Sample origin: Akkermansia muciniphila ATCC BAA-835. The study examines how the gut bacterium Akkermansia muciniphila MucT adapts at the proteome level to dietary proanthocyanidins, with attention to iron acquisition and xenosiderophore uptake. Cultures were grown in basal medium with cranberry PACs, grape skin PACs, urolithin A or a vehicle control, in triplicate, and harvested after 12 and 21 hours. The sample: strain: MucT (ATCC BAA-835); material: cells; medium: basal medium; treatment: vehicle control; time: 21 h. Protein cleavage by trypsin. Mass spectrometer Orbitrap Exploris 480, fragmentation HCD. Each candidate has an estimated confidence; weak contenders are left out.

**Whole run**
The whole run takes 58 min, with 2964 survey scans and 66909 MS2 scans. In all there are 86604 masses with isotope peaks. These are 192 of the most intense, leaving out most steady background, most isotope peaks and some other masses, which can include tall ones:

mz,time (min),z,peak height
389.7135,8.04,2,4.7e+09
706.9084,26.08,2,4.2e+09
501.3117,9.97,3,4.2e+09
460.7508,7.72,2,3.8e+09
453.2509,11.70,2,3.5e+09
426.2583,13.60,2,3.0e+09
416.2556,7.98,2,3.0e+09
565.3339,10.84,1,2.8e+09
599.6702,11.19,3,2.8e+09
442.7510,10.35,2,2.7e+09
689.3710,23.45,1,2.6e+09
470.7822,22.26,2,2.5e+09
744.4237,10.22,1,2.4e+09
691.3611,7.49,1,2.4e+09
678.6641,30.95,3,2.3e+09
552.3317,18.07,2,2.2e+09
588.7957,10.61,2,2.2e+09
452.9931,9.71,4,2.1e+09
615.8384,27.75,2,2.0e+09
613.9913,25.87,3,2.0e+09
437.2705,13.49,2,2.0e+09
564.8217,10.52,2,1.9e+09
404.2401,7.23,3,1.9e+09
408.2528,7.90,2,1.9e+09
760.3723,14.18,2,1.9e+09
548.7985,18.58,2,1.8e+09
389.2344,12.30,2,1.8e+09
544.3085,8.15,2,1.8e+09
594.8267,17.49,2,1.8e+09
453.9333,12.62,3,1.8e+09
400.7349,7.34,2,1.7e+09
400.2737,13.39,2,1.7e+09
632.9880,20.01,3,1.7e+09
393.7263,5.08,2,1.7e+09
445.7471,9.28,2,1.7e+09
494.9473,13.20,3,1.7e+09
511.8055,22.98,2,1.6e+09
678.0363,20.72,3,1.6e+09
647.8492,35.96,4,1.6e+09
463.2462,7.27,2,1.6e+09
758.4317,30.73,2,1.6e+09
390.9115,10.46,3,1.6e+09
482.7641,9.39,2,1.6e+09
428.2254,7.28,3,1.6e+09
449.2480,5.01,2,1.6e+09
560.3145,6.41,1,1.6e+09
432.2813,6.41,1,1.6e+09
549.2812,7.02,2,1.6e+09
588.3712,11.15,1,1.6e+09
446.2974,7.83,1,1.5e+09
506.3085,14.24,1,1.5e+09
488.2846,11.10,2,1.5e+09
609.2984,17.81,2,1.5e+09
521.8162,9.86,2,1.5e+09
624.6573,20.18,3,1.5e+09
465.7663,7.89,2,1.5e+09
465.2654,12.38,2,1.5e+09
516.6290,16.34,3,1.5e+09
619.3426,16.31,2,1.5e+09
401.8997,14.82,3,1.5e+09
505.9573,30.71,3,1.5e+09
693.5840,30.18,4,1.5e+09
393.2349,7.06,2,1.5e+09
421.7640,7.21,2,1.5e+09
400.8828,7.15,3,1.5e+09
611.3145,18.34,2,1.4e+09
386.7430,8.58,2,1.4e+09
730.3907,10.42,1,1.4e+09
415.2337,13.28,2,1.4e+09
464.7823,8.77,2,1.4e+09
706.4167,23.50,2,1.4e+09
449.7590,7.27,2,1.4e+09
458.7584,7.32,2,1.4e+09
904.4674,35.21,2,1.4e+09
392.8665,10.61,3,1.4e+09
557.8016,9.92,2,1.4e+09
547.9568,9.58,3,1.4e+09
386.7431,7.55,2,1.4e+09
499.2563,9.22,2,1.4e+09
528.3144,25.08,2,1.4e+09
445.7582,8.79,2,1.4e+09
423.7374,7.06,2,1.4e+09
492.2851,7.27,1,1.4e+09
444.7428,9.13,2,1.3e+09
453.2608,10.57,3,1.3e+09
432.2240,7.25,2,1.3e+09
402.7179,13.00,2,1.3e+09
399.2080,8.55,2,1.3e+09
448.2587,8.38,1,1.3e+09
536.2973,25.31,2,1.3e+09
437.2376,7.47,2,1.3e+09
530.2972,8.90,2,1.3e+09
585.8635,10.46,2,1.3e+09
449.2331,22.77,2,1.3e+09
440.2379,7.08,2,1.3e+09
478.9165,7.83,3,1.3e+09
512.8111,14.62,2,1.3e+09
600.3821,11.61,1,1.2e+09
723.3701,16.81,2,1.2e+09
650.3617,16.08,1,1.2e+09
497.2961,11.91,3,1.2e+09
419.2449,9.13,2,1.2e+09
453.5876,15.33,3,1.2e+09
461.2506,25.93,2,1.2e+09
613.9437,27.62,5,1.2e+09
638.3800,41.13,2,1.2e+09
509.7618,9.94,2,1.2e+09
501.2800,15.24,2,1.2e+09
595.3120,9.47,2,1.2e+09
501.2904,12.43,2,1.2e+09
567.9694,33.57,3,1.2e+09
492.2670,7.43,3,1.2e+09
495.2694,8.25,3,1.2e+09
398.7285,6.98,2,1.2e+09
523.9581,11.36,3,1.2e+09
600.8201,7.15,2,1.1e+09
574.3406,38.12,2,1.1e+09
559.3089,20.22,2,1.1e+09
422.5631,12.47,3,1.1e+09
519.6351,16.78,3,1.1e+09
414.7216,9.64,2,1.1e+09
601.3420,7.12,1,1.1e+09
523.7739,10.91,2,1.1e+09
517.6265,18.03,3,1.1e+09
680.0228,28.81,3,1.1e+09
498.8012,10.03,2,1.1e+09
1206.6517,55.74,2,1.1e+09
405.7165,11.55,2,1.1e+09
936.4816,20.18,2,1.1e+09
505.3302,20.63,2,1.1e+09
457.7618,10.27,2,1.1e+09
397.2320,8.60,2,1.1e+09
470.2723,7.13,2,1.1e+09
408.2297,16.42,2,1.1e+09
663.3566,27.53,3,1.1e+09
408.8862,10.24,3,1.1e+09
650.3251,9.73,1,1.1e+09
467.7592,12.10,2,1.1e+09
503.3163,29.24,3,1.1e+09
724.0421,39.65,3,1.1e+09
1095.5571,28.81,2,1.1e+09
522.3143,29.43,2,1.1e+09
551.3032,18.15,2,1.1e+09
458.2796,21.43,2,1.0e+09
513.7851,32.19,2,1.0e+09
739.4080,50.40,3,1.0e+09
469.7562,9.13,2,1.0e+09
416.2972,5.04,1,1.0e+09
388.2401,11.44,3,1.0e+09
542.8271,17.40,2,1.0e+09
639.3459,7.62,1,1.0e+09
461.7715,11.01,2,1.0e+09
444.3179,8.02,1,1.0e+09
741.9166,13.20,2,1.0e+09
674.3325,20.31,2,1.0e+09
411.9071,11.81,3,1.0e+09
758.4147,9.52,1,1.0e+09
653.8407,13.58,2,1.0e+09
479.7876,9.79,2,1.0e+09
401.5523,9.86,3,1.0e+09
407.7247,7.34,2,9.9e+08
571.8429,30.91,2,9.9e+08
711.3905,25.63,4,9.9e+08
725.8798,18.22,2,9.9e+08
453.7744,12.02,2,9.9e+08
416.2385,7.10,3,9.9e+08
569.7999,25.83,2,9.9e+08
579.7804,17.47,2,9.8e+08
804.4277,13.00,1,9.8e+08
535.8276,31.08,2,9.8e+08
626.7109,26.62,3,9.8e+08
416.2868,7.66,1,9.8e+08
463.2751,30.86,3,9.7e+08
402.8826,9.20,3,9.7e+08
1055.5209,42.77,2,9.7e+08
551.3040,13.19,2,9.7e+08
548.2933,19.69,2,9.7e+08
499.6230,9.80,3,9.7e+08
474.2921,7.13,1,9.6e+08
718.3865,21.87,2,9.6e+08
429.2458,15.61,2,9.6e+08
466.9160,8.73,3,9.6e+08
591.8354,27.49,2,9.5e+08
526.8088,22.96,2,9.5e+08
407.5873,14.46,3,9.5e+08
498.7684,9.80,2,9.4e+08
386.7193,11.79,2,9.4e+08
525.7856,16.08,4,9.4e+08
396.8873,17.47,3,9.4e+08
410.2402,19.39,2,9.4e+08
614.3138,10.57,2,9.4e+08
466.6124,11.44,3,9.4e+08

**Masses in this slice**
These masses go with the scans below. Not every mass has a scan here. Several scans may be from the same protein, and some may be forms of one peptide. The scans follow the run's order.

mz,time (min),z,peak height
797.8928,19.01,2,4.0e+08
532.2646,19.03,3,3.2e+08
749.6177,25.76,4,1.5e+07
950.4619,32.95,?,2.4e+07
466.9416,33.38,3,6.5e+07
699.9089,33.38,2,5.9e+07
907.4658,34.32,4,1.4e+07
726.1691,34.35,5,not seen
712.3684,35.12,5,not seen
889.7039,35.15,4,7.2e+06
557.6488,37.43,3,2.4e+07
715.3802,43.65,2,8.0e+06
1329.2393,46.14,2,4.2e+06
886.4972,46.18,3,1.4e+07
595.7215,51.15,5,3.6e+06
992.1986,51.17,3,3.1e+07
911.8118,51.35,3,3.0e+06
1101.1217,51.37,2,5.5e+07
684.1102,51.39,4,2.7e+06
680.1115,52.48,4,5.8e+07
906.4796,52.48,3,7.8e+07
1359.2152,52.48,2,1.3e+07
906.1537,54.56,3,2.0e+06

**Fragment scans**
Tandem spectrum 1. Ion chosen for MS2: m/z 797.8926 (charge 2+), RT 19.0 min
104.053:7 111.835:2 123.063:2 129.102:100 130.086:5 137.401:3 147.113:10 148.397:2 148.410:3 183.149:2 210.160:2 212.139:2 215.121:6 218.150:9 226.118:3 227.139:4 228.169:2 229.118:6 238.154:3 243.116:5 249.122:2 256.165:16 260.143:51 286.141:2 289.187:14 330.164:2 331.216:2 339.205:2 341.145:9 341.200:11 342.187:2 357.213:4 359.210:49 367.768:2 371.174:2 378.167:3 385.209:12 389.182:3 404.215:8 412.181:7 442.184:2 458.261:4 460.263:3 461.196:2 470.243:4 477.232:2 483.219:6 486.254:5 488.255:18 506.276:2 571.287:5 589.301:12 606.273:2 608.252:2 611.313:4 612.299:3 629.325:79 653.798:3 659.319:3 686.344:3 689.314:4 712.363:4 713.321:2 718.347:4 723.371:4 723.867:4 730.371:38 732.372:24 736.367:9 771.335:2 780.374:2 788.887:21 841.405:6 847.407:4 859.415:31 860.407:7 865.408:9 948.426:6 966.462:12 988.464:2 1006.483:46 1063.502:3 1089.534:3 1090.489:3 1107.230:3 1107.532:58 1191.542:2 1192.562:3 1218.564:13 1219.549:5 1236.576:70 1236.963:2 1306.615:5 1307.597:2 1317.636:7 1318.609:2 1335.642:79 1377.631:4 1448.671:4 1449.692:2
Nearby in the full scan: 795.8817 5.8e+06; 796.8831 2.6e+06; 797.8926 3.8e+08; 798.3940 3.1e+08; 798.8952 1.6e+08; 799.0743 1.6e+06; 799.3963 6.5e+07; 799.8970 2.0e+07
Matches: {"MKVETFETPQDAAK": "confident, 99%"}
From: Glucosamine-6-phosphate deaminase (nagB, B2UN29)
Ions assigned: y1 (147.11); y2 (218.15); y3 (289.19); y4 (404.22); y6 (629.33); y7 (730.37); y8 (859.42); y9 (1006.48); y10 (1107.53); y11 (1236.58); y12 (1335.64); y13(2+) (732.37); b2 (260.14); b3 (359.21); b4 (488.26); b5 (589.30); b6 (736.37); b7 (865.41); b8 (966.46); b9 (1063.50); b11(2+) (653.80); b12 (1377.63); b12(2+) (689.31); b13 (1448.67); y1-H2O (129.10); y1-NH3 (130.09); y6-H2O (611.31); y6-NH3 (612.30); y7-H2O (712.36); y8-H2O (841.41); y9-H2O (988.46); y10-H2O (1089.53); y11-H2O (1218.56); y11-NH3 (1219.55); y12-H2O (1317.64); y12-NH3 (1318.61); y12-H2O(2+) (659.32); y13-H2O(2+) (723.37); y13-NH3(2+) (723.87); b2-NH3 (243.12); b3-H2O (341.20); b3-NH3 (342.19); b4-H2O (470.24); b5-H2O (571.29); b7-H2O (847.41); a3 (331.22); prec-H2O(2+) (788.89); internal PQ (226.12); internal KV (228.17); internal VE (229.12); internal TF (249.12); internal VET (330.16); internal KVE-H2O (339.21); internal PQD (341.15); internal KVE (357.21); internal ETF (378.17); internal PQDA (412.18); internal KVET (458.26); internal VETF (477.23); internal PQDAA (483.22); imm(M) (104.05)

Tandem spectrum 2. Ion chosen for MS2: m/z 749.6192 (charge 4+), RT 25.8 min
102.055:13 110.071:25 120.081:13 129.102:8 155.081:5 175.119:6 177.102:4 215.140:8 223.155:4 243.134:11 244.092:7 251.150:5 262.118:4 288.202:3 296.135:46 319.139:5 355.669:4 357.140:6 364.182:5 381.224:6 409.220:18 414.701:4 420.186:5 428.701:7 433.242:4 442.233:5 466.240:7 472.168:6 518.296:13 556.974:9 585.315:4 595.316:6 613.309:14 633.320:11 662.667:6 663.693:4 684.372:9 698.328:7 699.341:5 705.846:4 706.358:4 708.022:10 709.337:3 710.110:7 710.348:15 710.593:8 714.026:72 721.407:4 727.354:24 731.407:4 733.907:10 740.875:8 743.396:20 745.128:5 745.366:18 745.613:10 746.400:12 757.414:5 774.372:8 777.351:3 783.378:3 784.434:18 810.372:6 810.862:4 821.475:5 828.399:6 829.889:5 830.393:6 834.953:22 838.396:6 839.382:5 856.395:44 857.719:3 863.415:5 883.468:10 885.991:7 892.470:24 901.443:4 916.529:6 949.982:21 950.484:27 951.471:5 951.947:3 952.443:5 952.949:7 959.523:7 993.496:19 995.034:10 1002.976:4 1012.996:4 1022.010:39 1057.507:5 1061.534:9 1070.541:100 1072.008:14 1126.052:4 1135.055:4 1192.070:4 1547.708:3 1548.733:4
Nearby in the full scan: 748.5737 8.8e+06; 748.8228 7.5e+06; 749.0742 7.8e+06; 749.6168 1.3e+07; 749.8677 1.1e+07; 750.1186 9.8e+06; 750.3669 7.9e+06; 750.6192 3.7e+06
Matches: {"TGHIGFNEPGSDDTTVTRQVHLDELTR": "confident, 99%"}
From: Glucosamine-6-phosphate deaminase (nagB, B2UN29)
Ions assigned: y1 (175.12); y4 (518.30); y5 (633.32); y6 (746.40); y7 (883.47); y7(2+) (442.23); y11(2+) (684.37); y12(2+) (733.91); y13(2+) (784.43); y14(2+) (834.95); y14(3+) (556.97); y15(2+) (892.47); y15(3+) (595.32); y16(2+) (949.98); y17(2+) (993.50); y17(3+) (662.67); y18(2+) (1022.01); y19(2+) (1070.54); y19(3+) (714.03); y20(2+) (1135.06); y21(2+) (1192.07); b3 (296.14); b4 (409.22); b5 (466.24); b6 (613.31); b7 (727.35); b7(2+) (364.18); b8 (856.40); b8(2+) (428.70); y18-H2O(2+) (1013.00); y19-H2O(2+) (1061.53); y20-H2O(2+) (1126.05); b7-H2O (709.34); b7-NH3(2+) (355.67); b8-NH3(2+) (420.19); a4 (381.22); a6 (585.32); a8 (828.40); prec-NH3(4+) (745.37); internal PG (155.08); internal LT (215.14); internal HI-CO (223.16); internal EL (243.13); internal NE (244.09); internal HI (251.15); internal FN (262.12); internal GFN (319.14); internal PGSD (357.14); internal PGSDD (472.17); imm(E) (102.06); imm(H) (110.07); imm(F) (120.08); prec-NH3(4+) isotope (745.61); y16(2+) isotope (950.48)

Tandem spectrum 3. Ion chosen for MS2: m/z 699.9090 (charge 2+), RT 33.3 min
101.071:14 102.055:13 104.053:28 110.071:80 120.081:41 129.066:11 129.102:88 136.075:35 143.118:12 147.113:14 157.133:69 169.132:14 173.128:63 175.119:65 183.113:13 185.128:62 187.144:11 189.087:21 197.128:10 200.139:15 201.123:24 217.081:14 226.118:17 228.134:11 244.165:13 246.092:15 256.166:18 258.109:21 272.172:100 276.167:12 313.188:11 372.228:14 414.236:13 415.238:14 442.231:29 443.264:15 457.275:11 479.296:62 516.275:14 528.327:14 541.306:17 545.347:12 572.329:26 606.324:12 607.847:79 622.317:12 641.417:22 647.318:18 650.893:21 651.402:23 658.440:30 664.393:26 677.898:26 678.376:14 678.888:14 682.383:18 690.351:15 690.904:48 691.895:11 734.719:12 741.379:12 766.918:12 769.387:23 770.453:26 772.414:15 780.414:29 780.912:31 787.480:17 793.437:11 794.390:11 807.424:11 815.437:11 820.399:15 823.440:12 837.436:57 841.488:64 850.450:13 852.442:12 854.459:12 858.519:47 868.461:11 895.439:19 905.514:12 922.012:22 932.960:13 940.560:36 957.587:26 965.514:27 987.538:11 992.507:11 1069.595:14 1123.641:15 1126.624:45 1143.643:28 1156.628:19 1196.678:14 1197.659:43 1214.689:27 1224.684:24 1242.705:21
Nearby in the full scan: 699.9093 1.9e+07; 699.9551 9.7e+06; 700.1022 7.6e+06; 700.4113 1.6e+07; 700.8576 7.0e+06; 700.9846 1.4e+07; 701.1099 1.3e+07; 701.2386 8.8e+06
Matches: {"ALAGEVAELIRTR": "confident, 99%"}
From: Glucosamine-6-phosphate deaminase (nagB, B2UN29)
Ions assigned: y1 (175.12); y2 (276.17); y4 (545.35); y5 (658.44); y6 (787.48); y7 (858.52); y8 (957.59); y8(2+) (479.30); y10 (1143.64); y10(2+) (572.33); y11 (1214.69); y11(2+) (607.85); y12(2+) (664.39); b2 (185.13); b3 (256.17); b4 (313.19); b5 (442.23); b6 (541.31); b8 (741.38); b9 (854.46); b11 (1123.64); b12 (1224.68); y3-NH3 (415.24); y4-NH3 (528.33); y5-NH3 (641.42); y6-NH3 (770.45); y7-NH3 (841.49); y8-NH3 (940.56); y9-NH3 (1069.60); y10-NH3 (1126.62); y11-H2O (1196.68); y11-NH3 (1197.66); a2 (157.13); a5 (414.24); prec-H2O(2+) (690.90); internal AG-CO (101.07); internal AG (129.07); internal AGE (258.11); imm(E) (102.06)
Probably mixed in: GFSRQETERLLLENPETFMGQSPK (4+), giving y1 (147.11); y2 (244.17); y5 (516.28); y6 (647.32); y7 (794.39); y8 (895.44)

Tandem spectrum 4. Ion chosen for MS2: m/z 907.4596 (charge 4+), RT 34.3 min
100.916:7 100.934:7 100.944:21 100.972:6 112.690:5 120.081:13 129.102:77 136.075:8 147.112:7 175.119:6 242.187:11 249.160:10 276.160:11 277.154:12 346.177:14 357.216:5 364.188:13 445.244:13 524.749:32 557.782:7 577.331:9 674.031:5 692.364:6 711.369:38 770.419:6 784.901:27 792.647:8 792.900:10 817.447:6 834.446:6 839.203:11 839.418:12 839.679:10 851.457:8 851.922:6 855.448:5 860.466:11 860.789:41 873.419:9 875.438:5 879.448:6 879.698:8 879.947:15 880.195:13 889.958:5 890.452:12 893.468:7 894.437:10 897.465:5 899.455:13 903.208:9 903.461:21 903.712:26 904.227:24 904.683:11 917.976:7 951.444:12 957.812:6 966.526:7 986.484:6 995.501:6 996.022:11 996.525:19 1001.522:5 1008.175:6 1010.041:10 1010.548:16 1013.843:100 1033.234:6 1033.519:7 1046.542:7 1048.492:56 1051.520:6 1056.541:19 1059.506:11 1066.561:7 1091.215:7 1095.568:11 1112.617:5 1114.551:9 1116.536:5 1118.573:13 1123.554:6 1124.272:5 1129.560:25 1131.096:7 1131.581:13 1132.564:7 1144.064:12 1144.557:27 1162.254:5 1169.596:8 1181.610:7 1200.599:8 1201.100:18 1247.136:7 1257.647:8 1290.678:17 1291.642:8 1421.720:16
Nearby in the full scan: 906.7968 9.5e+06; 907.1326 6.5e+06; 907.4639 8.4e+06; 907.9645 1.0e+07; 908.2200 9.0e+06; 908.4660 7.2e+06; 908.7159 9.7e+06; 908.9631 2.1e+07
Matches: {"IKDC[Propionamide]GGIDLQILGIGRTGHIGFNEPGSDDTTVTR": "unlikely, 35%"}
From: Glucosamine-6-phosphate deaminase (nagB, B2UN29), if the peptide is right
Ions assigned: y1 (175.12); y5 (577.33); y6 (692.36); y9 (951.44); y10 (1048.49); y10(2+) (524.75); y22(2+) (1144.06); y23(2+) (1200.60); y29(3+) (1013.84); b2 (242.19); b3 (357.22); b8 (873.42); b9 (986.48); b10 (1114.55); b10(2+) (557.78); b19(2+) (1010.04); b23(3+) (817.45); b24(3+) (860.47); b19-NH3(2+) (1001.52); prec-NH3(4+) (903.21); imm(F) (120.08); prec-NH3(4+) isotope (903.46); prec-NH3(4+) 2nd isotope (903.71); b19(2+) isotope (1010.55); y22(2+) isotope (1144.56); y23(2+) isotope (1201.10)

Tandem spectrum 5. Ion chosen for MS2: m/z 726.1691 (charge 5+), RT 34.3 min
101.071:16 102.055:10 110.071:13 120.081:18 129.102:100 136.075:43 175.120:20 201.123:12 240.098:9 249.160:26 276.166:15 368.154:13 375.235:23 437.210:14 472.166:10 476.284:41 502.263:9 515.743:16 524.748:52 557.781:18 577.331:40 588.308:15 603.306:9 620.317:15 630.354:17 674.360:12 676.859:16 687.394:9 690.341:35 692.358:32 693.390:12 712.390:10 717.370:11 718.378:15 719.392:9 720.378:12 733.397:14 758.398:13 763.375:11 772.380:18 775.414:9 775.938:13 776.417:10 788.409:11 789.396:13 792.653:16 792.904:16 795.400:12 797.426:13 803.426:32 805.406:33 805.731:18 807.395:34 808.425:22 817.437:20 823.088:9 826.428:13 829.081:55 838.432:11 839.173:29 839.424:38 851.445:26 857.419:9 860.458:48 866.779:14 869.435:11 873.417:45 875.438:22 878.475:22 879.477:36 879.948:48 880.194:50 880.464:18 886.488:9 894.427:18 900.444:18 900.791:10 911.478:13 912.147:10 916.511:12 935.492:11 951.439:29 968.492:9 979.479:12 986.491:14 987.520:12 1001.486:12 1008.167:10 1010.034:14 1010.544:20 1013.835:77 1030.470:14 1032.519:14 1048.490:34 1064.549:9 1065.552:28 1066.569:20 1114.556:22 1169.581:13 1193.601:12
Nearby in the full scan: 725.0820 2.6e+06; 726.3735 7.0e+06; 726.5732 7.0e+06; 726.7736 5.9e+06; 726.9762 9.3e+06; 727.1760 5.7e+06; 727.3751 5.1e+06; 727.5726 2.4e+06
Matches: {"IKDC[Propionamide]GGIDLQILGIGRTGHIGFNEPGSDDTTVTR": "likely, 65%"}
From: Glucosamine-6-phosphate deaminase (nagB, B2UN29), if the peptide is right
Ions assigned: y1 (175.12); y2 (276.17); y3 (375.24); y4 (476.28); y5 (577.33); y6 (692.36); y8 (894.43); y9 (951.44); y10 (1048.49); y10(2+) (524.75); y24(3+) (838.43); b8 (873.42); b8(2+) (437.21); b9 (986.49); b10 (1114.56); b10(2+) (557.78); b19(2+) (1010.03); b23(3+) (817.44); b24(3+) (860.46); y10-H2O (1030.47); y10-H2O(2+) (515.74); b9-H2O (968.49); internal PGSDD (472.17); imm(Q) (101.07); imm(E) (102.06); imm(H) (110.07); imm(F) (120.08); b19(2+) isotope (1010.54)

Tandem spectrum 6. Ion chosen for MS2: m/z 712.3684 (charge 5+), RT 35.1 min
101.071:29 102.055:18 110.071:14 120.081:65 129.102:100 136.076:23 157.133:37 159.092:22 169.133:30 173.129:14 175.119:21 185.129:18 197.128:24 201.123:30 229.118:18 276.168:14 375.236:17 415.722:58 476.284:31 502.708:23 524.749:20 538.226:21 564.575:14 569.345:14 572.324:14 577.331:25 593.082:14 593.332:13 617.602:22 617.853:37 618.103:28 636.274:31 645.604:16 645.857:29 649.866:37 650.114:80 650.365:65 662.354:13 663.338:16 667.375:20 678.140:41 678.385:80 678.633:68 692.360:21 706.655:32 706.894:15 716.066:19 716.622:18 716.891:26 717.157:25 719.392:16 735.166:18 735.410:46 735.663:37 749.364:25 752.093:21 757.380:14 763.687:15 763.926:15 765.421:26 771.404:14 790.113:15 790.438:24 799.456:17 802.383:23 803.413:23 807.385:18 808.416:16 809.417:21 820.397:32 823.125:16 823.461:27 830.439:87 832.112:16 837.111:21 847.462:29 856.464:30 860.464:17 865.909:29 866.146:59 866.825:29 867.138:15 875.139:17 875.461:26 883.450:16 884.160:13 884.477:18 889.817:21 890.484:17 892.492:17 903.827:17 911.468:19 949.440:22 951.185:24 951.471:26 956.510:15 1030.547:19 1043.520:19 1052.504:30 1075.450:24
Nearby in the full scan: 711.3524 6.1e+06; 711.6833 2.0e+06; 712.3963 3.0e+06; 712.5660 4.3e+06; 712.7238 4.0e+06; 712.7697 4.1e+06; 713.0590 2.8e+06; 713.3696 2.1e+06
Matches: {"IKDCGGIDLQILGIGRTGHIGFNEPGSDDTTVTR isolated at M+2": "probable, 85%"}
From: Glucosamine-6-phosphate deaminase (nagB, B2UN29)
Ions assigned: y1 (175.12); y2 (276.17); y3 (375.24); y4 (476.28); y5 (577.33); y6 (692.36); y7 (807.39); y10(2+) (524.75); b8 (802.38); b10 (1043.52); imm(Q) (101.07); imm(E) (102.06); imm(H) (110.07); imm(F) (120.08)

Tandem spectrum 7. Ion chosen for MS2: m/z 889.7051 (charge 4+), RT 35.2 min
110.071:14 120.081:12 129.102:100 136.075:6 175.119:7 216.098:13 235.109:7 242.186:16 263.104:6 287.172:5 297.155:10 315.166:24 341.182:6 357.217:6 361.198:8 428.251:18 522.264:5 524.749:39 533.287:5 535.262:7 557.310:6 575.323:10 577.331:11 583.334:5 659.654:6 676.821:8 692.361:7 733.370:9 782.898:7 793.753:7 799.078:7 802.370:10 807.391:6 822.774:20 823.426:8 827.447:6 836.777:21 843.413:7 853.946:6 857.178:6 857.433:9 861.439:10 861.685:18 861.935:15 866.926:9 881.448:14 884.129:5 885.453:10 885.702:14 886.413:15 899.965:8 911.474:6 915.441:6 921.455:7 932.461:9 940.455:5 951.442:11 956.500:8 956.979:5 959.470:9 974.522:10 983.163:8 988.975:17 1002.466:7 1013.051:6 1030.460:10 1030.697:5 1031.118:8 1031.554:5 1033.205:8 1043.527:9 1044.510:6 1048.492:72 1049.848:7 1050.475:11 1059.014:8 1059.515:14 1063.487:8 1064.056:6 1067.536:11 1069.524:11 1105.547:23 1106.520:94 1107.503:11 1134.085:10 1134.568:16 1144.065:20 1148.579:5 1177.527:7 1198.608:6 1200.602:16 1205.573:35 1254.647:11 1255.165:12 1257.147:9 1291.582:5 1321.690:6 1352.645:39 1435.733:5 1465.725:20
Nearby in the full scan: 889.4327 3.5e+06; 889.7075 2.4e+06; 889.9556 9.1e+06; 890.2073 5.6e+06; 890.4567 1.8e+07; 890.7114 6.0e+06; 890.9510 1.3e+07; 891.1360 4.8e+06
Matches: {"IKDCGGIDLQILGIGRTGHIGFNEPGSDDTTVTR": "probable, 90%"}
From: Glucosamine-6-phosphate deaminase (nagB, B2UN29)
Ions assigned: y1 (175.12); y5 (577.33); y6 (692.36); y7 (807.39); y9 (951.44); y10 (1048.49); y10(2+) (524.75); y11 (1177.53); y12 (1291.58); y20(2+) (1059.01); y22(2+) (1144.07); y23(2+) (1200.60); y24(2+) (1257.15); y32(3+) (1105.55); b2 (242.19); b3 (357.22); b8 (802.37); b10 (1043.53); b10(2+) (522.26); b19(2+) (974.52); b23(3+) (793.75); b24(2+) (1254.65); b24(3+) (836.78); y20-NH3(2+) (1050.48); prec-NH3(4+) (885.45); imm(H) (110.07); imm(F) (120.08); prec-NH3(4+) isotope (885.70); y20(2+) isotope (1059.52)

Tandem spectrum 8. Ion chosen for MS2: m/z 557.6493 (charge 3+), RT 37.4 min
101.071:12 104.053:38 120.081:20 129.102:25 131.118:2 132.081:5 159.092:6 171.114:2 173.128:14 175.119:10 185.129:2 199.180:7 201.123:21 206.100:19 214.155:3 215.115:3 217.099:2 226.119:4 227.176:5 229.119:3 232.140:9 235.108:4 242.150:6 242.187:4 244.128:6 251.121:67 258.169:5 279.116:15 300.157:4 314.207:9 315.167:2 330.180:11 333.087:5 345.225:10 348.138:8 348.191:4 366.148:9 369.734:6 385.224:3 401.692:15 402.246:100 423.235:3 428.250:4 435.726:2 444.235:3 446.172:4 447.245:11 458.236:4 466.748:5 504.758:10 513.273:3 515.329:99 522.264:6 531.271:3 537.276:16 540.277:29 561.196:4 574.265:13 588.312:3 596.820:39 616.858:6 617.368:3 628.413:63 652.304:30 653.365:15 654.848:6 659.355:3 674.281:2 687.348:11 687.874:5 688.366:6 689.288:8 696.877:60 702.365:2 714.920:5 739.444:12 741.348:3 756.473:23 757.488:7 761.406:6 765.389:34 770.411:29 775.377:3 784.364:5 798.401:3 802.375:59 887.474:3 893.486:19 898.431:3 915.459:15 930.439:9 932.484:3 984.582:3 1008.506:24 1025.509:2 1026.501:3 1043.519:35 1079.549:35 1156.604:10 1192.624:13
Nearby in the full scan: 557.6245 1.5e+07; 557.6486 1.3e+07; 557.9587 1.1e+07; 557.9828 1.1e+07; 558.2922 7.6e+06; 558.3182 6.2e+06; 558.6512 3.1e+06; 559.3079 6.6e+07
Compared with scan 7, this peptide measures about 1884.87 Da lighter. Shared peaks include scan 7's b2, b8, b10, b10(2+) and y1. Shifted by that mass, divided by the ion's charge: that scan's y23(2+) to 258.17 (y5(2+) here).
Matches: {"IKDCGGIDLQILGIGR": "confident, 98%"}
From: Glucosamine-6-phosphate deaminase (nagB, B2UN29)
Ions assigned: y1 (175.12); y2 (232.14); y3 (345.23); y4 (402.25); y5 (515.33); y5(2+) (258.17); y6 (628.41); y7 (756.47); y9 (984.58); b2 (242.19); b6 (574.27); b7 (687.35); b8 (802.38); b8(2+) (401.69); b9 (915.46); b9(2+) (458.24); b10 (1043.52); b10(2+) (522.26); b11 (1156.60); y2-NH3 (215.12); y7-NH3 (739.44); b8-H2O (784.36); b9-NH3 (898.43); b10-H2O (1025.51); b10-NH3 (1026.50); b13-H2O(2+) (654.85); a7 (659.36); internal GI (171.11); internal IL-CO (199.18); internal ID-CO (201.12); internal LQ-CO (214.16); internal IL (227.18); internal ID (229.12); internal LQ (242.15); internal KD (244.13); internal DCGG (333.09); imm(Q) (101.07)
Probably mixed in: MFSLLADKLDNTFR (3+), giving b2 (279.12); b3 (366.15); y3 (423.24); y4 (537.28); y5 (652.30); y6 (765.39); y7 (893.49); y8 (1008.51); y9 (1079.55); y10 (1192.62)

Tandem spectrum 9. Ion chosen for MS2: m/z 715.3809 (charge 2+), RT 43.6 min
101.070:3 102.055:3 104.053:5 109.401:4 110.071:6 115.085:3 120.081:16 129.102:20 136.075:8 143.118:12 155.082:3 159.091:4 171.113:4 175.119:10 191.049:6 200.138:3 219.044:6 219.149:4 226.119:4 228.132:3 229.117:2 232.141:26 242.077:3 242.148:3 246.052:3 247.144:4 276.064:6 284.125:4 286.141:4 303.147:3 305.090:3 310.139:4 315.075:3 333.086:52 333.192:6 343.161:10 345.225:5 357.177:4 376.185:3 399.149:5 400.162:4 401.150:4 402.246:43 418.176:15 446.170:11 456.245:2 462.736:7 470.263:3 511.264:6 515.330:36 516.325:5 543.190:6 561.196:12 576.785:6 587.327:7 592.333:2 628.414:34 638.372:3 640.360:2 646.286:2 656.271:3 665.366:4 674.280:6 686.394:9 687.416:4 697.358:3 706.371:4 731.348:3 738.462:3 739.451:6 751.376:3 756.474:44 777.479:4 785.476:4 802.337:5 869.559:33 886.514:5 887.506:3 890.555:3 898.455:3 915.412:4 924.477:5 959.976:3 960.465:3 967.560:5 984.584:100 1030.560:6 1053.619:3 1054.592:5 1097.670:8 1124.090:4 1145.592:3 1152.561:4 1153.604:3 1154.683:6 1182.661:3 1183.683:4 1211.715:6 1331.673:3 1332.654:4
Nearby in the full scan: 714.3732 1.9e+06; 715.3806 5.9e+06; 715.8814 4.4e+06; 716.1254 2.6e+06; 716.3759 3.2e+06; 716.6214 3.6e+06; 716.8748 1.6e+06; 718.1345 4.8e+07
Against scan 8, the neutral mass is about 241.18 Da lighter. Recurring here: scan 8's y1, y2, y3, y4, y5, y6, y7 and y9. Moved by the same mass: that scan's b6 to 333.09 (b4 here), b7 to 446.17 (b5 here), b8 to 561.20 (b6 here), b9 to 674.28 (b7 here), b10 to 802.34 (b8 here).
Matches: {"DCGGIDLQILGIGR": "confident, 99%"}
From: Glucosamine-6-phosphate deaminase (nagB, B2UN29)
Ions assigned: y1 (175.12); y2 (232.14); y3 (345.23); y4 (402.25); y5 (515.33); y6 (628.41); y7 (756.47); y8 (869.56); y9 (984.58); y10 (1097.67); y11 (1154.68); y12 (1211.72); b2 (219.04); b3 (276.06); b4 (333.09); b5 (446.17); b6 (561.20); b7 (674.28); b8 (802.34); y7-NH3 (739.45); y9-NH3 (967.56); b4-H2O (315.08); b6-H2O (543.19); b7-H2O (656.27); a2 (191.05); a4 (305.09); a5 (418.18); a7 (646.29); prec-H2O(2+) (706.37); internal GI-CO (143.12); internal GI (171.11); internal GGI (228.13); internal ID (229.12); internal LQ (242.15); internal GID (286.14); internal GGID (343.16); internal DLQ (357.18); internal IDLQ (470.26); imm(Q) (101.07)

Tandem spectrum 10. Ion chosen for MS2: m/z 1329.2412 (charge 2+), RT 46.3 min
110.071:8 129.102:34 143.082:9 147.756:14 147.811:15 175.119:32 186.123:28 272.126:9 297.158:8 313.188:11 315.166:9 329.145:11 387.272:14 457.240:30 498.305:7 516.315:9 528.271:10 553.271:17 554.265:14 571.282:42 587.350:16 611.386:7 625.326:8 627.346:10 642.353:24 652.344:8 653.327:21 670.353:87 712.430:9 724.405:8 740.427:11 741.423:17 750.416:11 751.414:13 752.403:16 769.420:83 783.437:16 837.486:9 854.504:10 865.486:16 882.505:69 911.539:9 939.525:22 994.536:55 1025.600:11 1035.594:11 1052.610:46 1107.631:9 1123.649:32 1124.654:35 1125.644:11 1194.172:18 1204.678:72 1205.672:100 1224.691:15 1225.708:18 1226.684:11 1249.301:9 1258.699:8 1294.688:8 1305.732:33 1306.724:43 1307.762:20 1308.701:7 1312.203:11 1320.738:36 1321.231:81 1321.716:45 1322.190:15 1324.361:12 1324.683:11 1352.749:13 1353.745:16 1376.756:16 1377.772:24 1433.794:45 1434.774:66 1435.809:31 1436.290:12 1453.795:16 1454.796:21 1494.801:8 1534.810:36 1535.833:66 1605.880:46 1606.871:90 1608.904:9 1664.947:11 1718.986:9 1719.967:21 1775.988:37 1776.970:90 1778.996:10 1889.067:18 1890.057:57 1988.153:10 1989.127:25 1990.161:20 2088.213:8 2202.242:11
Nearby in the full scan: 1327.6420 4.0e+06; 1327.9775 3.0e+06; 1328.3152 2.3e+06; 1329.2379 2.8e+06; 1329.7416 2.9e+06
Matches: {"AAEGKNVVLGLATGATPLPFYAELVR": "confident, 99%"}
From: Glucosamine-6-phosphate deaminase (nagB, B2UN29)
Ions assigned: y1 (175.12); y3 (387.27); y4 (516.32); y5 (587.35); y6 (750.42); y8 (994.54); y9 (1107.63); y10 (1204.68); y11 (1305.73); y12 (1376.76); y13 (1433.79); y14 (1534.81); y15 (1605.88); y17 (1775.99); y18 (1889.07); y19 (1988.15); b2 (143.08); b3 (272.13); b4 (329.15); b5 (457.24); b6 (571.28); b7 (670.35); b8 (769.42); b9 (882.51); b10 (939.53); b11 (1052.61); b12 (1123.65); b13 (1224.69); b15 (1352.75); b16 (1453.80); y4-H2O (498.31); b6-H2O (553.27); b6-NH3 (554.27); b7-H2O (652.34); b7-NH3 (653.33); b8-H2O (751.41); b8-NH3 (752.40); b9-NH3 (865.49); b11-NH3 (1035.59); b16-H2O (1435.81); b20-H2O (1890.06); a7 (642.35); a8 (741.42); a9 (854.50); prec-NH3(2+) (1320.74); internal GK (186.12); internal EGK-H2O (297.16); internal NVV (313.19); internal EGK (315.17); b12 isotope (1124.65); y10 isotope (1205.67); y11 isotope (1306.72); prec-NH3(2+) isotope (1321.23); b15 isotope (1353.75); b16 isotope (1454.80)

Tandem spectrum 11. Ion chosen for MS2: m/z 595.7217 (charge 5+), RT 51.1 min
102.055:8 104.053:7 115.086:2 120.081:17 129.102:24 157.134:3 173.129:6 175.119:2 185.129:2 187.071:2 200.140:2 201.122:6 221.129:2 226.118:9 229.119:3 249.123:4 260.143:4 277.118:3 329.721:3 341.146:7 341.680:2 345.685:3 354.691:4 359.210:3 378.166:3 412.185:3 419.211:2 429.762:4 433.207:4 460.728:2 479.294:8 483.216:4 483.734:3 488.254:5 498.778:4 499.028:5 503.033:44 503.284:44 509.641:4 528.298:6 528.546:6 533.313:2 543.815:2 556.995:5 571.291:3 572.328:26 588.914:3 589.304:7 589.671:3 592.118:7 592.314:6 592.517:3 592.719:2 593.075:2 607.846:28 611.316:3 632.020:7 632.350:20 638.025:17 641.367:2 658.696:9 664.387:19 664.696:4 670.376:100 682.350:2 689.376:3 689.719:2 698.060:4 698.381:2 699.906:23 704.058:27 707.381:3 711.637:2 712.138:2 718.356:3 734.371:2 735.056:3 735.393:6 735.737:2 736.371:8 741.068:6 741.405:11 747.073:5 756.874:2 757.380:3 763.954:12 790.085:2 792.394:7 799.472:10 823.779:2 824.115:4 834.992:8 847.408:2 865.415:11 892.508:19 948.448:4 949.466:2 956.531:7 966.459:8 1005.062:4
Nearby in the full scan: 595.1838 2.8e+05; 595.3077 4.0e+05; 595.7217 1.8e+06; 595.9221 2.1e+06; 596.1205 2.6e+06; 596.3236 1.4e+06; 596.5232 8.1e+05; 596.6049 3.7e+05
Compared with scan 1, the neutral mass is about 1379.80 Da heavier. Recurring here: scan 1's b2, b3, b4, b5, b6, b7 and b8.
Matches: {"MKVETFETPQDAAKALAGEVAELIRTR": "confident, 99%"}
From: Glucosamine-6-phosphate deaminase (nagB, B2UN29)
Ions assigned: y1 (175.12); y5(2+) (329.72); y7(2+) (429.76); y8(2+) (479.29); y9(2+) (543.82); y10(2+) (572.33); y11(2+) (607.85); y12(2+) (664.39); y13(2+) (699.91); y14(2+) (763.95); y14(3+) (509.64); y15(2+) (799.47); y15(3+) (533.31); y16(2+) (834.99); y16(3+) (557.00); y17(2+) (892.51); y18(2+) (956.53); y18(3+) (638.03); y19(2+) (1005.06); y19(3+) (670.38); y20(3+) (704.06); y21(3+) (747.07); b2 (260.14); b3 (359.21); b4 (488.25); b5 (589.30); b6 (736.37); b7 (865.42); b7(2+) (433.21); b8 (966.46); b8(2+) (483.73); b17(3+) (611.32); b5-H2O (571.29); b6-H2O (718.36); b7-H2O (847.41); b8-H2O (948.45); prec-H2O(5+) (592.12); prec-NH3(5+) (592.31); internal AL-CO (157.13); internal AL (185.13); internal DA (187.07); internal AK (200.14); internal VE-CO (201.12); internal TF-CO (221.13); internal PQ (226.12); internal VE (229.12); internal TF (249.12); internal FE (277.12); internal PQD (341.15); internal ETF (378.17); internal PQDA (412.19); internal PQDAA (483.22); imm(E) (102.06); imm(M) (104.05); imm(F) (120.08); prec-NH3(5+) isotope (592.52); prec-NH3(5+) 2nd isotope (592.72)

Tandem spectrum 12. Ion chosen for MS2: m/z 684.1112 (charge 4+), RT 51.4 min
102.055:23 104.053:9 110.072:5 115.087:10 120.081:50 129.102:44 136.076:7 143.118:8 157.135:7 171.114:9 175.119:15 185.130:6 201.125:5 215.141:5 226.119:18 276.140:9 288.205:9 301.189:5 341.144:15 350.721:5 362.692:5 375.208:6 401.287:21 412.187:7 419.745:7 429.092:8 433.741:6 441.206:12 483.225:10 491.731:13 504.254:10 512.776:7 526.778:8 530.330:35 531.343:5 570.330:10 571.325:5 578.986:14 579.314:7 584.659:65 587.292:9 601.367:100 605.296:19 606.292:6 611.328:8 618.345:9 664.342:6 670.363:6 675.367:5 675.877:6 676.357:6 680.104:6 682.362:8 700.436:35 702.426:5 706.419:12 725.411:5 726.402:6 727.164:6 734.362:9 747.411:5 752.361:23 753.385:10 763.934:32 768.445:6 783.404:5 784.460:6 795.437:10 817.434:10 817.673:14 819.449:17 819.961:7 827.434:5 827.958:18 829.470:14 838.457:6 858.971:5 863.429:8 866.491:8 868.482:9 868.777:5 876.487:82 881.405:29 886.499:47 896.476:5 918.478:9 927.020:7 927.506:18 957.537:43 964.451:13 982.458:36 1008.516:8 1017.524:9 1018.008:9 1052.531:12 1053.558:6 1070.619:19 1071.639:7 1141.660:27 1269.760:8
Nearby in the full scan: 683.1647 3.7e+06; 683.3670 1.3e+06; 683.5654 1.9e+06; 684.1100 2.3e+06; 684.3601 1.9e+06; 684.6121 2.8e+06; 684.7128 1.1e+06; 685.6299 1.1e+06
Matches: {"M[Oxidation]KVETFETPQDAAKALAGEVAELIR": "confident, 99%"}
From: Glucosamine-6-phosphate deaminase (nagB, B2UN29)
Ions assigned: y1 (175.12); y2 (288.21); y3 (401.29); y4 (530.33); y5 (601.37); y5(2+) (301.19); y6 (700.44); y6(2+) (350.72); y7 (829.47); y8 (886.50); y9 (957.54); y10 (1070.62); y11 (1141.66); y11(2+) (571.33); y12 (1269.76); y14(2+) (706.42); y15(2+) (763.93); y16(2+) (827.96); y17(2+) (876.49); y17(3+) (584.66); y18(2+) (927.02); y18(3+) (618.35); b2 (276.14); b3 (375.21); b4 (504.25); b5 (605.30); b6 (752.36); b7 (881.41); b7(2+) (441.21); b8 (982.46); b8(2+) (491.73); y8-H2O (868.48); y16-NH3(2+) (819.45); b5-H2O (587.29); b6-H2O (734.36); b8-H2O (964.45); b8-NH3(2+) (483.23); internal VA-CO (143.12); internal AL-CO (157.14); internal VA (171.11); internal AL (185.13); internal PQ (226.12); internal PQD (341.14); imm(E) (102.06); imm(M) (104.05); imm(F) (120.08)

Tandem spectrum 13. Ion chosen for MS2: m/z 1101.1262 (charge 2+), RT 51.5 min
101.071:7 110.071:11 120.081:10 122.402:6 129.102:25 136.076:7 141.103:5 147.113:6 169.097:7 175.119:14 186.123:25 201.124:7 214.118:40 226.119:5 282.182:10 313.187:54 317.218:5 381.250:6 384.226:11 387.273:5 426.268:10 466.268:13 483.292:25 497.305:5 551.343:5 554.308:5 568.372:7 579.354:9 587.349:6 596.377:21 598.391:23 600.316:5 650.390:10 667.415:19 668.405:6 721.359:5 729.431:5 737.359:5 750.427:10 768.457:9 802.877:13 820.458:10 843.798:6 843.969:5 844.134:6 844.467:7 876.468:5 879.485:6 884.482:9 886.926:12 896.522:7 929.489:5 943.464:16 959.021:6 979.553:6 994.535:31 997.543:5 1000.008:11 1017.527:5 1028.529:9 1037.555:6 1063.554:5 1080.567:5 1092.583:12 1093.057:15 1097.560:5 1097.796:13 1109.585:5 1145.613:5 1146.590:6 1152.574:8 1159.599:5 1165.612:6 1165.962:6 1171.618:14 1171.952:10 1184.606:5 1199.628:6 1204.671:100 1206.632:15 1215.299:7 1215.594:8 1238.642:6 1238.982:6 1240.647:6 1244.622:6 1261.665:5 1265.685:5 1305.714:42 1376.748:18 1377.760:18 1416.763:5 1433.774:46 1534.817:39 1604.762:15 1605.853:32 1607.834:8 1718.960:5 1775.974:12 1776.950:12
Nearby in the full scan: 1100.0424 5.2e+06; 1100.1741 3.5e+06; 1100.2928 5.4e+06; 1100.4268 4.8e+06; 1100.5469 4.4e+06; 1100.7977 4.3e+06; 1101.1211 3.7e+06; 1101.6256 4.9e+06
Against scan 10, this peptide measures about 456.23 Da lighter. Shared peaks include that scan's y8, y10, y11, y12, y13, y14, y15 and y17. Shifted by that mass: scan 10's b7 to 214.12 (b2 here), b8 to 313.19 (b3 here), b9 to 426.27 (b4 here), b10 to 483.29 (b5 here), b11 to 596.38 (b6 here).
Matches: {"NVVLGLATGATPLPFYAELVR": "confident, 99%"}
From: Glucosamine-6-phosphate deaminase (nagB, B2UN29)
Ions assigned: y1 (175.12); y3 (387.27); y5 (587.35); y6 (750.43); y8 (994.54); y10 (1204.67); y11 (1305.71); y12 (1376.75); y13 (1433.77); y14 (1534.82); y15 (1605.85); y16 (1718.96); y17 (1775.97); b2 (214.12); b3 (313.19); b4 (426.27); b5 (483.29); b6 (596.38); b7 (667.42); b8 (768.46); b10 (896.52); y13-NH3 (1416.76); b5-NH3 (466.27); b6-NH3 (579.35); b7-NH3 (650.39); b10-NH3 (879.49); b11-H2O (979.55); a2 (186.12); internal PFYAEL (721.36); imm(F) (120.08); imm(Y) (136.08); y12 isotope (1377.76)

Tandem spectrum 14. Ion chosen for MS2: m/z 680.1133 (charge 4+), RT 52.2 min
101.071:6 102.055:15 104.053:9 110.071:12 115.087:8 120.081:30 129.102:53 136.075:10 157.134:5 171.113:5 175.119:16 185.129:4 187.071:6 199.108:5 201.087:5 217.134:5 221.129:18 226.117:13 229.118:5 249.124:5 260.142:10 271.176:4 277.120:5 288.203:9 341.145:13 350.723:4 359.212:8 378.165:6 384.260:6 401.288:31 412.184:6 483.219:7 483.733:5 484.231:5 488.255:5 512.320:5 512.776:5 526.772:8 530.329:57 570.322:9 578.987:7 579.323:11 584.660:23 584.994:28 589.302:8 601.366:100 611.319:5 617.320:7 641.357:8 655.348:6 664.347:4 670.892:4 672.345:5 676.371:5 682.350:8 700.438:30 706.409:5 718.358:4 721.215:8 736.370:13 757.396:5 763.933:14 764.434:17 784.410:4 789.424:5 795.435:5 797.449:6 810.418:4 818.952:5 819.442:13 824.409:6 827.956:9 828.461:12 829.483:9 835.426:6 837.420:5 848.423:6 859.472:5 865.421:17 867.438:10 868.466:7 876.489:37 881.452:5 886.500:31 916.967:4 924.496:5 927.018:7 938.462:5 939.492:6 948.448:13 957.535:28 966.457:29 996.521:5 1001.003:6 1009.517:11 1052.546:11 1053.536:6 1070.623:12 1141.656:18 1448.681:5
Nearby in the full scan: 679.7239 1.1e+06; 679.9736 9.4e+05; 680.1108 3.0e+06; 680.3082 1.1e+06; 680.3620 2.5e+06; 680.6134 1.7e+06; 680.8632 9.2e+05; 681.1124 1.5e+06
Against scan 12, the neutral mass is about 15.99 Da lighter. Shared peaks include that scan's y10, y11, y14(2+), y15(2+), y16(2+), y17(2+), y17(3+) and y18(2+). Moved by the same mass: scan 12's b2 to 260.14, b3 to 359.21, b4 to 488.26, b5 to 589.30, b6 to 736.37.
Matches: {"MKVETFETPQDAAKALAGEVAELIR": "confident, 98%"}
From: Glucosamine-6-phosphate deaminase (nagB, B2UN29)
Ions assigned: y1 (175.12); y2 (288.20); y3 (401.29); y4 (530.33); y5 (601.37); y6 (700.44); y6(2+) (350.72); y7 (829.48); y8 (886.50); y9 (957.54); y10 (1070.62); y11 (1141.66); y13(2+) (670.89); y14(2+) (706.41); y15(2+) (763.93); y16(2+) (827.96); y17(2+) (876.49); y17(3+) (584.66); y18(2+) (927.02); b2 (260.14); b3 (359.21); b4 (488.26); b5 (589.30); b6 (736.37); b7 (865.42); b8 (966.46); b8(2+) (483.73); b13 (1448.68); b15(2+) (824.41); b17(3+) (611.32); y2-NH3 (271.18); y3-NH3 (384.26); y4-H2O (512.32); y16-H2O(2+) (818.95); y16-NH3(2+) (819.44); b6-H2O (718.36); b8-H2O (948.45); a7 (837.42); a8 (938.46); internal AL-CO (157.13); internal VA (171.11); internal AL (185.13); internal DA (187.07); internal TP (199.11); internal AE (201.09); internal TF-CO (221.13); internal PQ (226.12); internal VE (229.12); internal TF (249.12); internal FE (277.12); internal PQD (341.15); internal ETF (378.17); internal PQDA (412.18); internal PQDAA (483.22); imm(Q) (101.07); imm(E) (102.06); imm(M) (104.05); imm(F) (120.08); b8(2+) isotope (484.23); y17(3+) isotope (584.99); y15(2+) isotope (764.43); y16(2+) isotope (828.46)

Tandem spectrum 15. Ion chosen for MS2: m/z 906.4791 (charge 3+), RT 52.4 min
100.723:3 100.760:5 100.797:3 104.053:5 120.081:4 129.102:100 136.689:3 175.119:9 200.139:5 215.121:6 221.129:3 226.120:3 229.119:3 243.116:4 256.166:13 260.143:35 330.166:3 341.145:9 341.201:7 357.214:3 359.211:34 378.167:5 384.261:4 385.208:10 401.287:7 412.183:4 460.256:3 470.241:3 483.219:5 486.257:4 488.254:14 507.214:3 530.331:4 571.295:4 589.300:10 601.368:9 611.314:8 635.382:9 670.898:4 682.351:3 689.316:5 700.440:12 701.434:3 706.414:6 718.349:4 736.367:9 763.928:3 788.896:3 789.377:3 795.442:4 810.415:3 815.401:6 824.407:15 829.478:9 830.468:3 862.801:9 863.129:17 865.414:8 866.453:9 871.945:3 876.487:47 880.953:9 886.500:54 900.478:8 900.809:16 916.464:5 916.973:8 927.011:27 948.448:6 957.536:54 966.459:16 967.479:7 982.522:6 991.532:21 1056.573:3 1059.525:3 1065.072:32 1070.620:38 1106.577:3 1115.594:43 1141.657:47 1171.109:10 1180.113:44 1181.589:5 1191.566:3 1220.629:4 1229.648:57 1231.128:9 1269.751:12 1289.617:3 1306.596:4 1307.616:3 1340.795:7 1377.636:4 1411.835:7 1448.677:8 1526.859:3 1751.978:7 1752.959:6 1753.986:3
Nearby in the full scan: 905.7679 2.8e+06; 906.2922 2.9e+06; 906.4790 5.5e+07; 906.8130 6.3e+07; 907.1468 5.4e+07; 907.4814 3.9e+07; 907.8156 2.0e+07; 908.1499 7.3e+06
Same neutral mass as scan 14, in a different charge state and at about the same time. Recurring here: that scan's y9, y10, y11, y13(2+), y14(2+), y15(2+), y17(2+) and y18(2+).
Matches: {"MKVETFETPQDAAKALAGEVAELIR": "confident, 99%"}
From: Glucosamine-6-phosphate deaminase (nagB, B2UN29)
Ions assigned: y1 (175.12); y3 (401.29); y4 (530.33); y5 (601.37); y6 (700.44); y7 (829.48); y8 (886.50); y9 (957.54); y10 (1070.62); y11 (1141.66); y12 (1269.75); y12(2+) (635.38); y13 (1340.80); y13(2+) (670.90); y14 (1411.84); y14(2+) (706.41); y15 (1526.86); y15(2+) (763.93); y17 (1751.98); y17(2+) (876.49); y18(2+) (927.01); y19(2+) (991.53); y20(2+) (1065.07); y21(2+) (1115.59); y22(2+) (1180.11); y23(2+) (1229.65); y24(3+) (862.80); b2 (260.14); b3 (359.21); b4 (488.25); b5 (589.30); b6 (736.37); b7 (865.41); b8 (966.46); b10 (1191.57); b11 (1306.60); b12 (1377.64); b12(2+) (689.32); b13 (1448.68); b14(2+) (788.90); b15(2+) (824.41); b16(2+) (880.95); b17(2+) (916.46); y3-NH3 (384.26); y19-H2O(2+) (982.52); y21-H2O(2+) (1106.58); y22-H2O(2+) (1171.11); y23-H2O(2+) (1220.63); b2-NH3 (243.12); b3-H2O (341.20); b4-H2O (470.24); b5-H2O (571.30); b8-H2O (948.45); b15-H2O(2+) (815.40); b16-H2O(2+) (871.95); a4 (460.26); prec-H2O(3+) (900.48); prec-NH3(3+) (900.81); internal AK (200.14); internal PQ (226.12); internal VE (229.12); internal ALA (256.17); internal VET (330.17); internal PQD (341.15); internal KVE (357.21); internal ETF (378.17); internal PQDA (412.18); internal PQDAA (483.22); internal PQDAAK (611.31); imm(M) (104.05); imm(F) (120.08); y24(3+) isotope (863.13); b17(2+) isotope (916.97)

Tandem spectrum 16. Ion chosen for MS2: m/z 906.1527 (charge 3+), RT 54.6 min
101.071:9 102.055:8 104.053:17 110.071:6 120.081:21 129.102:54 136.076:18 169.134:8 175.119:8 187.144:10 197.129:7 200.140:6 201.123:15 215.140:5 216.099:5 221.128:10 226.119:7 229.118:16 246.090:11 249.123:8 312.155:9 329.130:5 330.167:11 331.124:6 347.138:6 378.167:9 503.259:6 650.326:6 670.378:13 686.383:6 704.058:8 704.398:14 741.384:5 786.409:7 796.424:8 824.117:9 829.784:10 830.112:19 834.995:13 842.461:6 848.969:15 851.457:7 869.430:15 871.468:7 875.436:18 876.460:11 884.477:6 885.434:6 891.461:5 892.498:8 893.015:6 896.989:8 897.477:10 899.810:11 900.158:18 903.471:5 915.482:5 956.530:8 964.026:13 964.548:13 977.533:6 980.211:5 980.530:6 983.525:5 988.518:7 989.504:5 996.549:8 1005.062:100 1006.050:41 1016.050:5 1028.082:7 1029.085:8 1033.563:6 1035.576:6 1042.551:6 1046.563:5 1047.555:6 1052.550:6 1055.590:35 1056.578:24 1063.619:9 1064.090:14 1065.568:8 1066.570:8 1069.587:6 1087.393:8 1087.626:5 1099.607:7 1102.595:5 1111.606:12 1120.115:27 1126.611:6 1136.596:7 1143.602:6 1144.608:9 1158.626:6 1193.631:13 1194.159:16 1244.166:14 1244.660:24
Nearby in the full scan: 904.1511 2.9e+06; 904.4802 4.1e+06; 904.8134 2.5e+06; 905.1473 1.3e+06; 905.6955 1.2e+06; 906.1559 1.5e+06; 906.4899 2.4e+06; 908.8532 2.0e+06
Matches: {"VETFETPQDAAKALAGEVAELIRTR isolated at M+1": "probable, 90%"}
From: Glucosamine-6-phosphate deaminase (nagB, B2UN29)
Ions assigned: y1 (175.12); y16(2+) (835.00); y17(2+) (892.50); y18(2+) (956.53); y19(2+) (1005.06); y20(2+) (1055.59); y21(2+) (1120.12); y22(2+) (1193.63); y23(2+) (1244.17); y23(3+) (829.78); b2 (229.12); b3 (330.17); y9-NH3 (1069.59); y10-NH3 (1126.61); y19-NH3(2+) (996.55); y20-H2O(2+) (1046.56); y21-NH3(2+) (1111.61); b3-H2O (312.16); b12-H2O(2+) (650.33); a2 (201.12); prec-H2O(3+) (899.81); internal ETF (378.17); imm(Q) (101.07); imm(E) (102.06); imm(F) (120.08); y23(3+) isotope (830.11); y23(2+) isotope (1244.66)

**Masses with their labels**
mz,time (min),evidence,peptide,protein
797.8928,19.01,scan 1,MKVETFETPQDAAK,nagB
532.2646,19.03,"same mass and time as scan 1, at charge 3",MKVETFETPQDAAK,nagB
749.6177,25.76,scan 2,TGHIGFNEPGSDDTTVTRQVHLDELTR,nagB
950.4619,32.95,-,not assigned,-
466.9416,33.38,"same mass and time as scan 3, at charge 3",ALAGEVAELIRTR,nagB
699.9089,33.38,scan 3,ALAGEVAELIRTR,nagB
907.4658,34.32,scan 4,IKDC[Propionamide]GGIDLQILGIGRTGHIGFNEPGSDDTTVTR (only a guess),"nagB, if the peptide is right"
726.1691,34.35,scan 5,IKDC[Propionamide]GGIDLQILGIGRTGHIGFNEPGSDDTTVTR (uncertain),"nagB, if the peptide is right"
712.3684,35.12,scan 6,IKDCGGIDLQILGIGRTGHIGFNEPGSDDTTVTR isolated at M+2,nagB
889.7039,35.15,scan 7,IKDCGGIDLQILGIGRTGHIGFNEPGSDDTTVTR,nagB
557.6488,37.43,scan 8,IKDCGGIDLQILGIGR,nagB
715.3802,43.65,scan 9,DCGGIDLQILGIGR,nagB
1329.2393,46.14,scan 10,AAEGKNVVLGLATGATPLPFYAELVR,nagB
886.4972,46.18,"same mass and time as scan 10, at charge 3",AAEGKNVVLGLATGATPLPFYAELVR,nagB
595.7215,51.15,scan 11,MKVETFETPQDAAKALAGEVAELIRTR,nagB
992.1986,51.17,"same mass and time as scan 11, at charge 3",MKVETFETPQDAAKALAGEVAELIRTR,nagB
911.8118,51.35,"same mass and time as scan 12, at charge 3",M[Oxidation]KVETFETPQDAAKALAGEVAELIR,nagB
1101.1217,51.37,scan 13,NVVLGLATGATPLPFYAELVR,nagB
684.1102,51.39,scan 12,M[Oxidation]KVETFETPQDAAKALAGEVAELIR,nagB
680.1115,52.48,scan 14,MKVETFETPQDAAKALAGEVAELIR,nagB
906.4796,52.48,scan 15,MKVETFETPQDAAKALAGEVAELIR,nagB
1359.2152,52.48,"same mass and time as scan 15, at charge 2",MKVETFETPQDAAKALAGEVAELIR,nagB
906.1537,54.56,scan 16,VETFETPQDAAKALAGEVAELIRTR isolated at M+1,nagB

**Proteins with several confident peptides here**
- Scans 1, 2, 3, 6, 7, 8, 9, 10, 11, 12, 13, 14, 15 and 16: 11 peptides of Glucosamine-6-phosphate deaminase (nagB, B2UN29). These scans cover residues 57-109 and 182-224 of its 303 residues. Scans 4 and 5 may belong here too.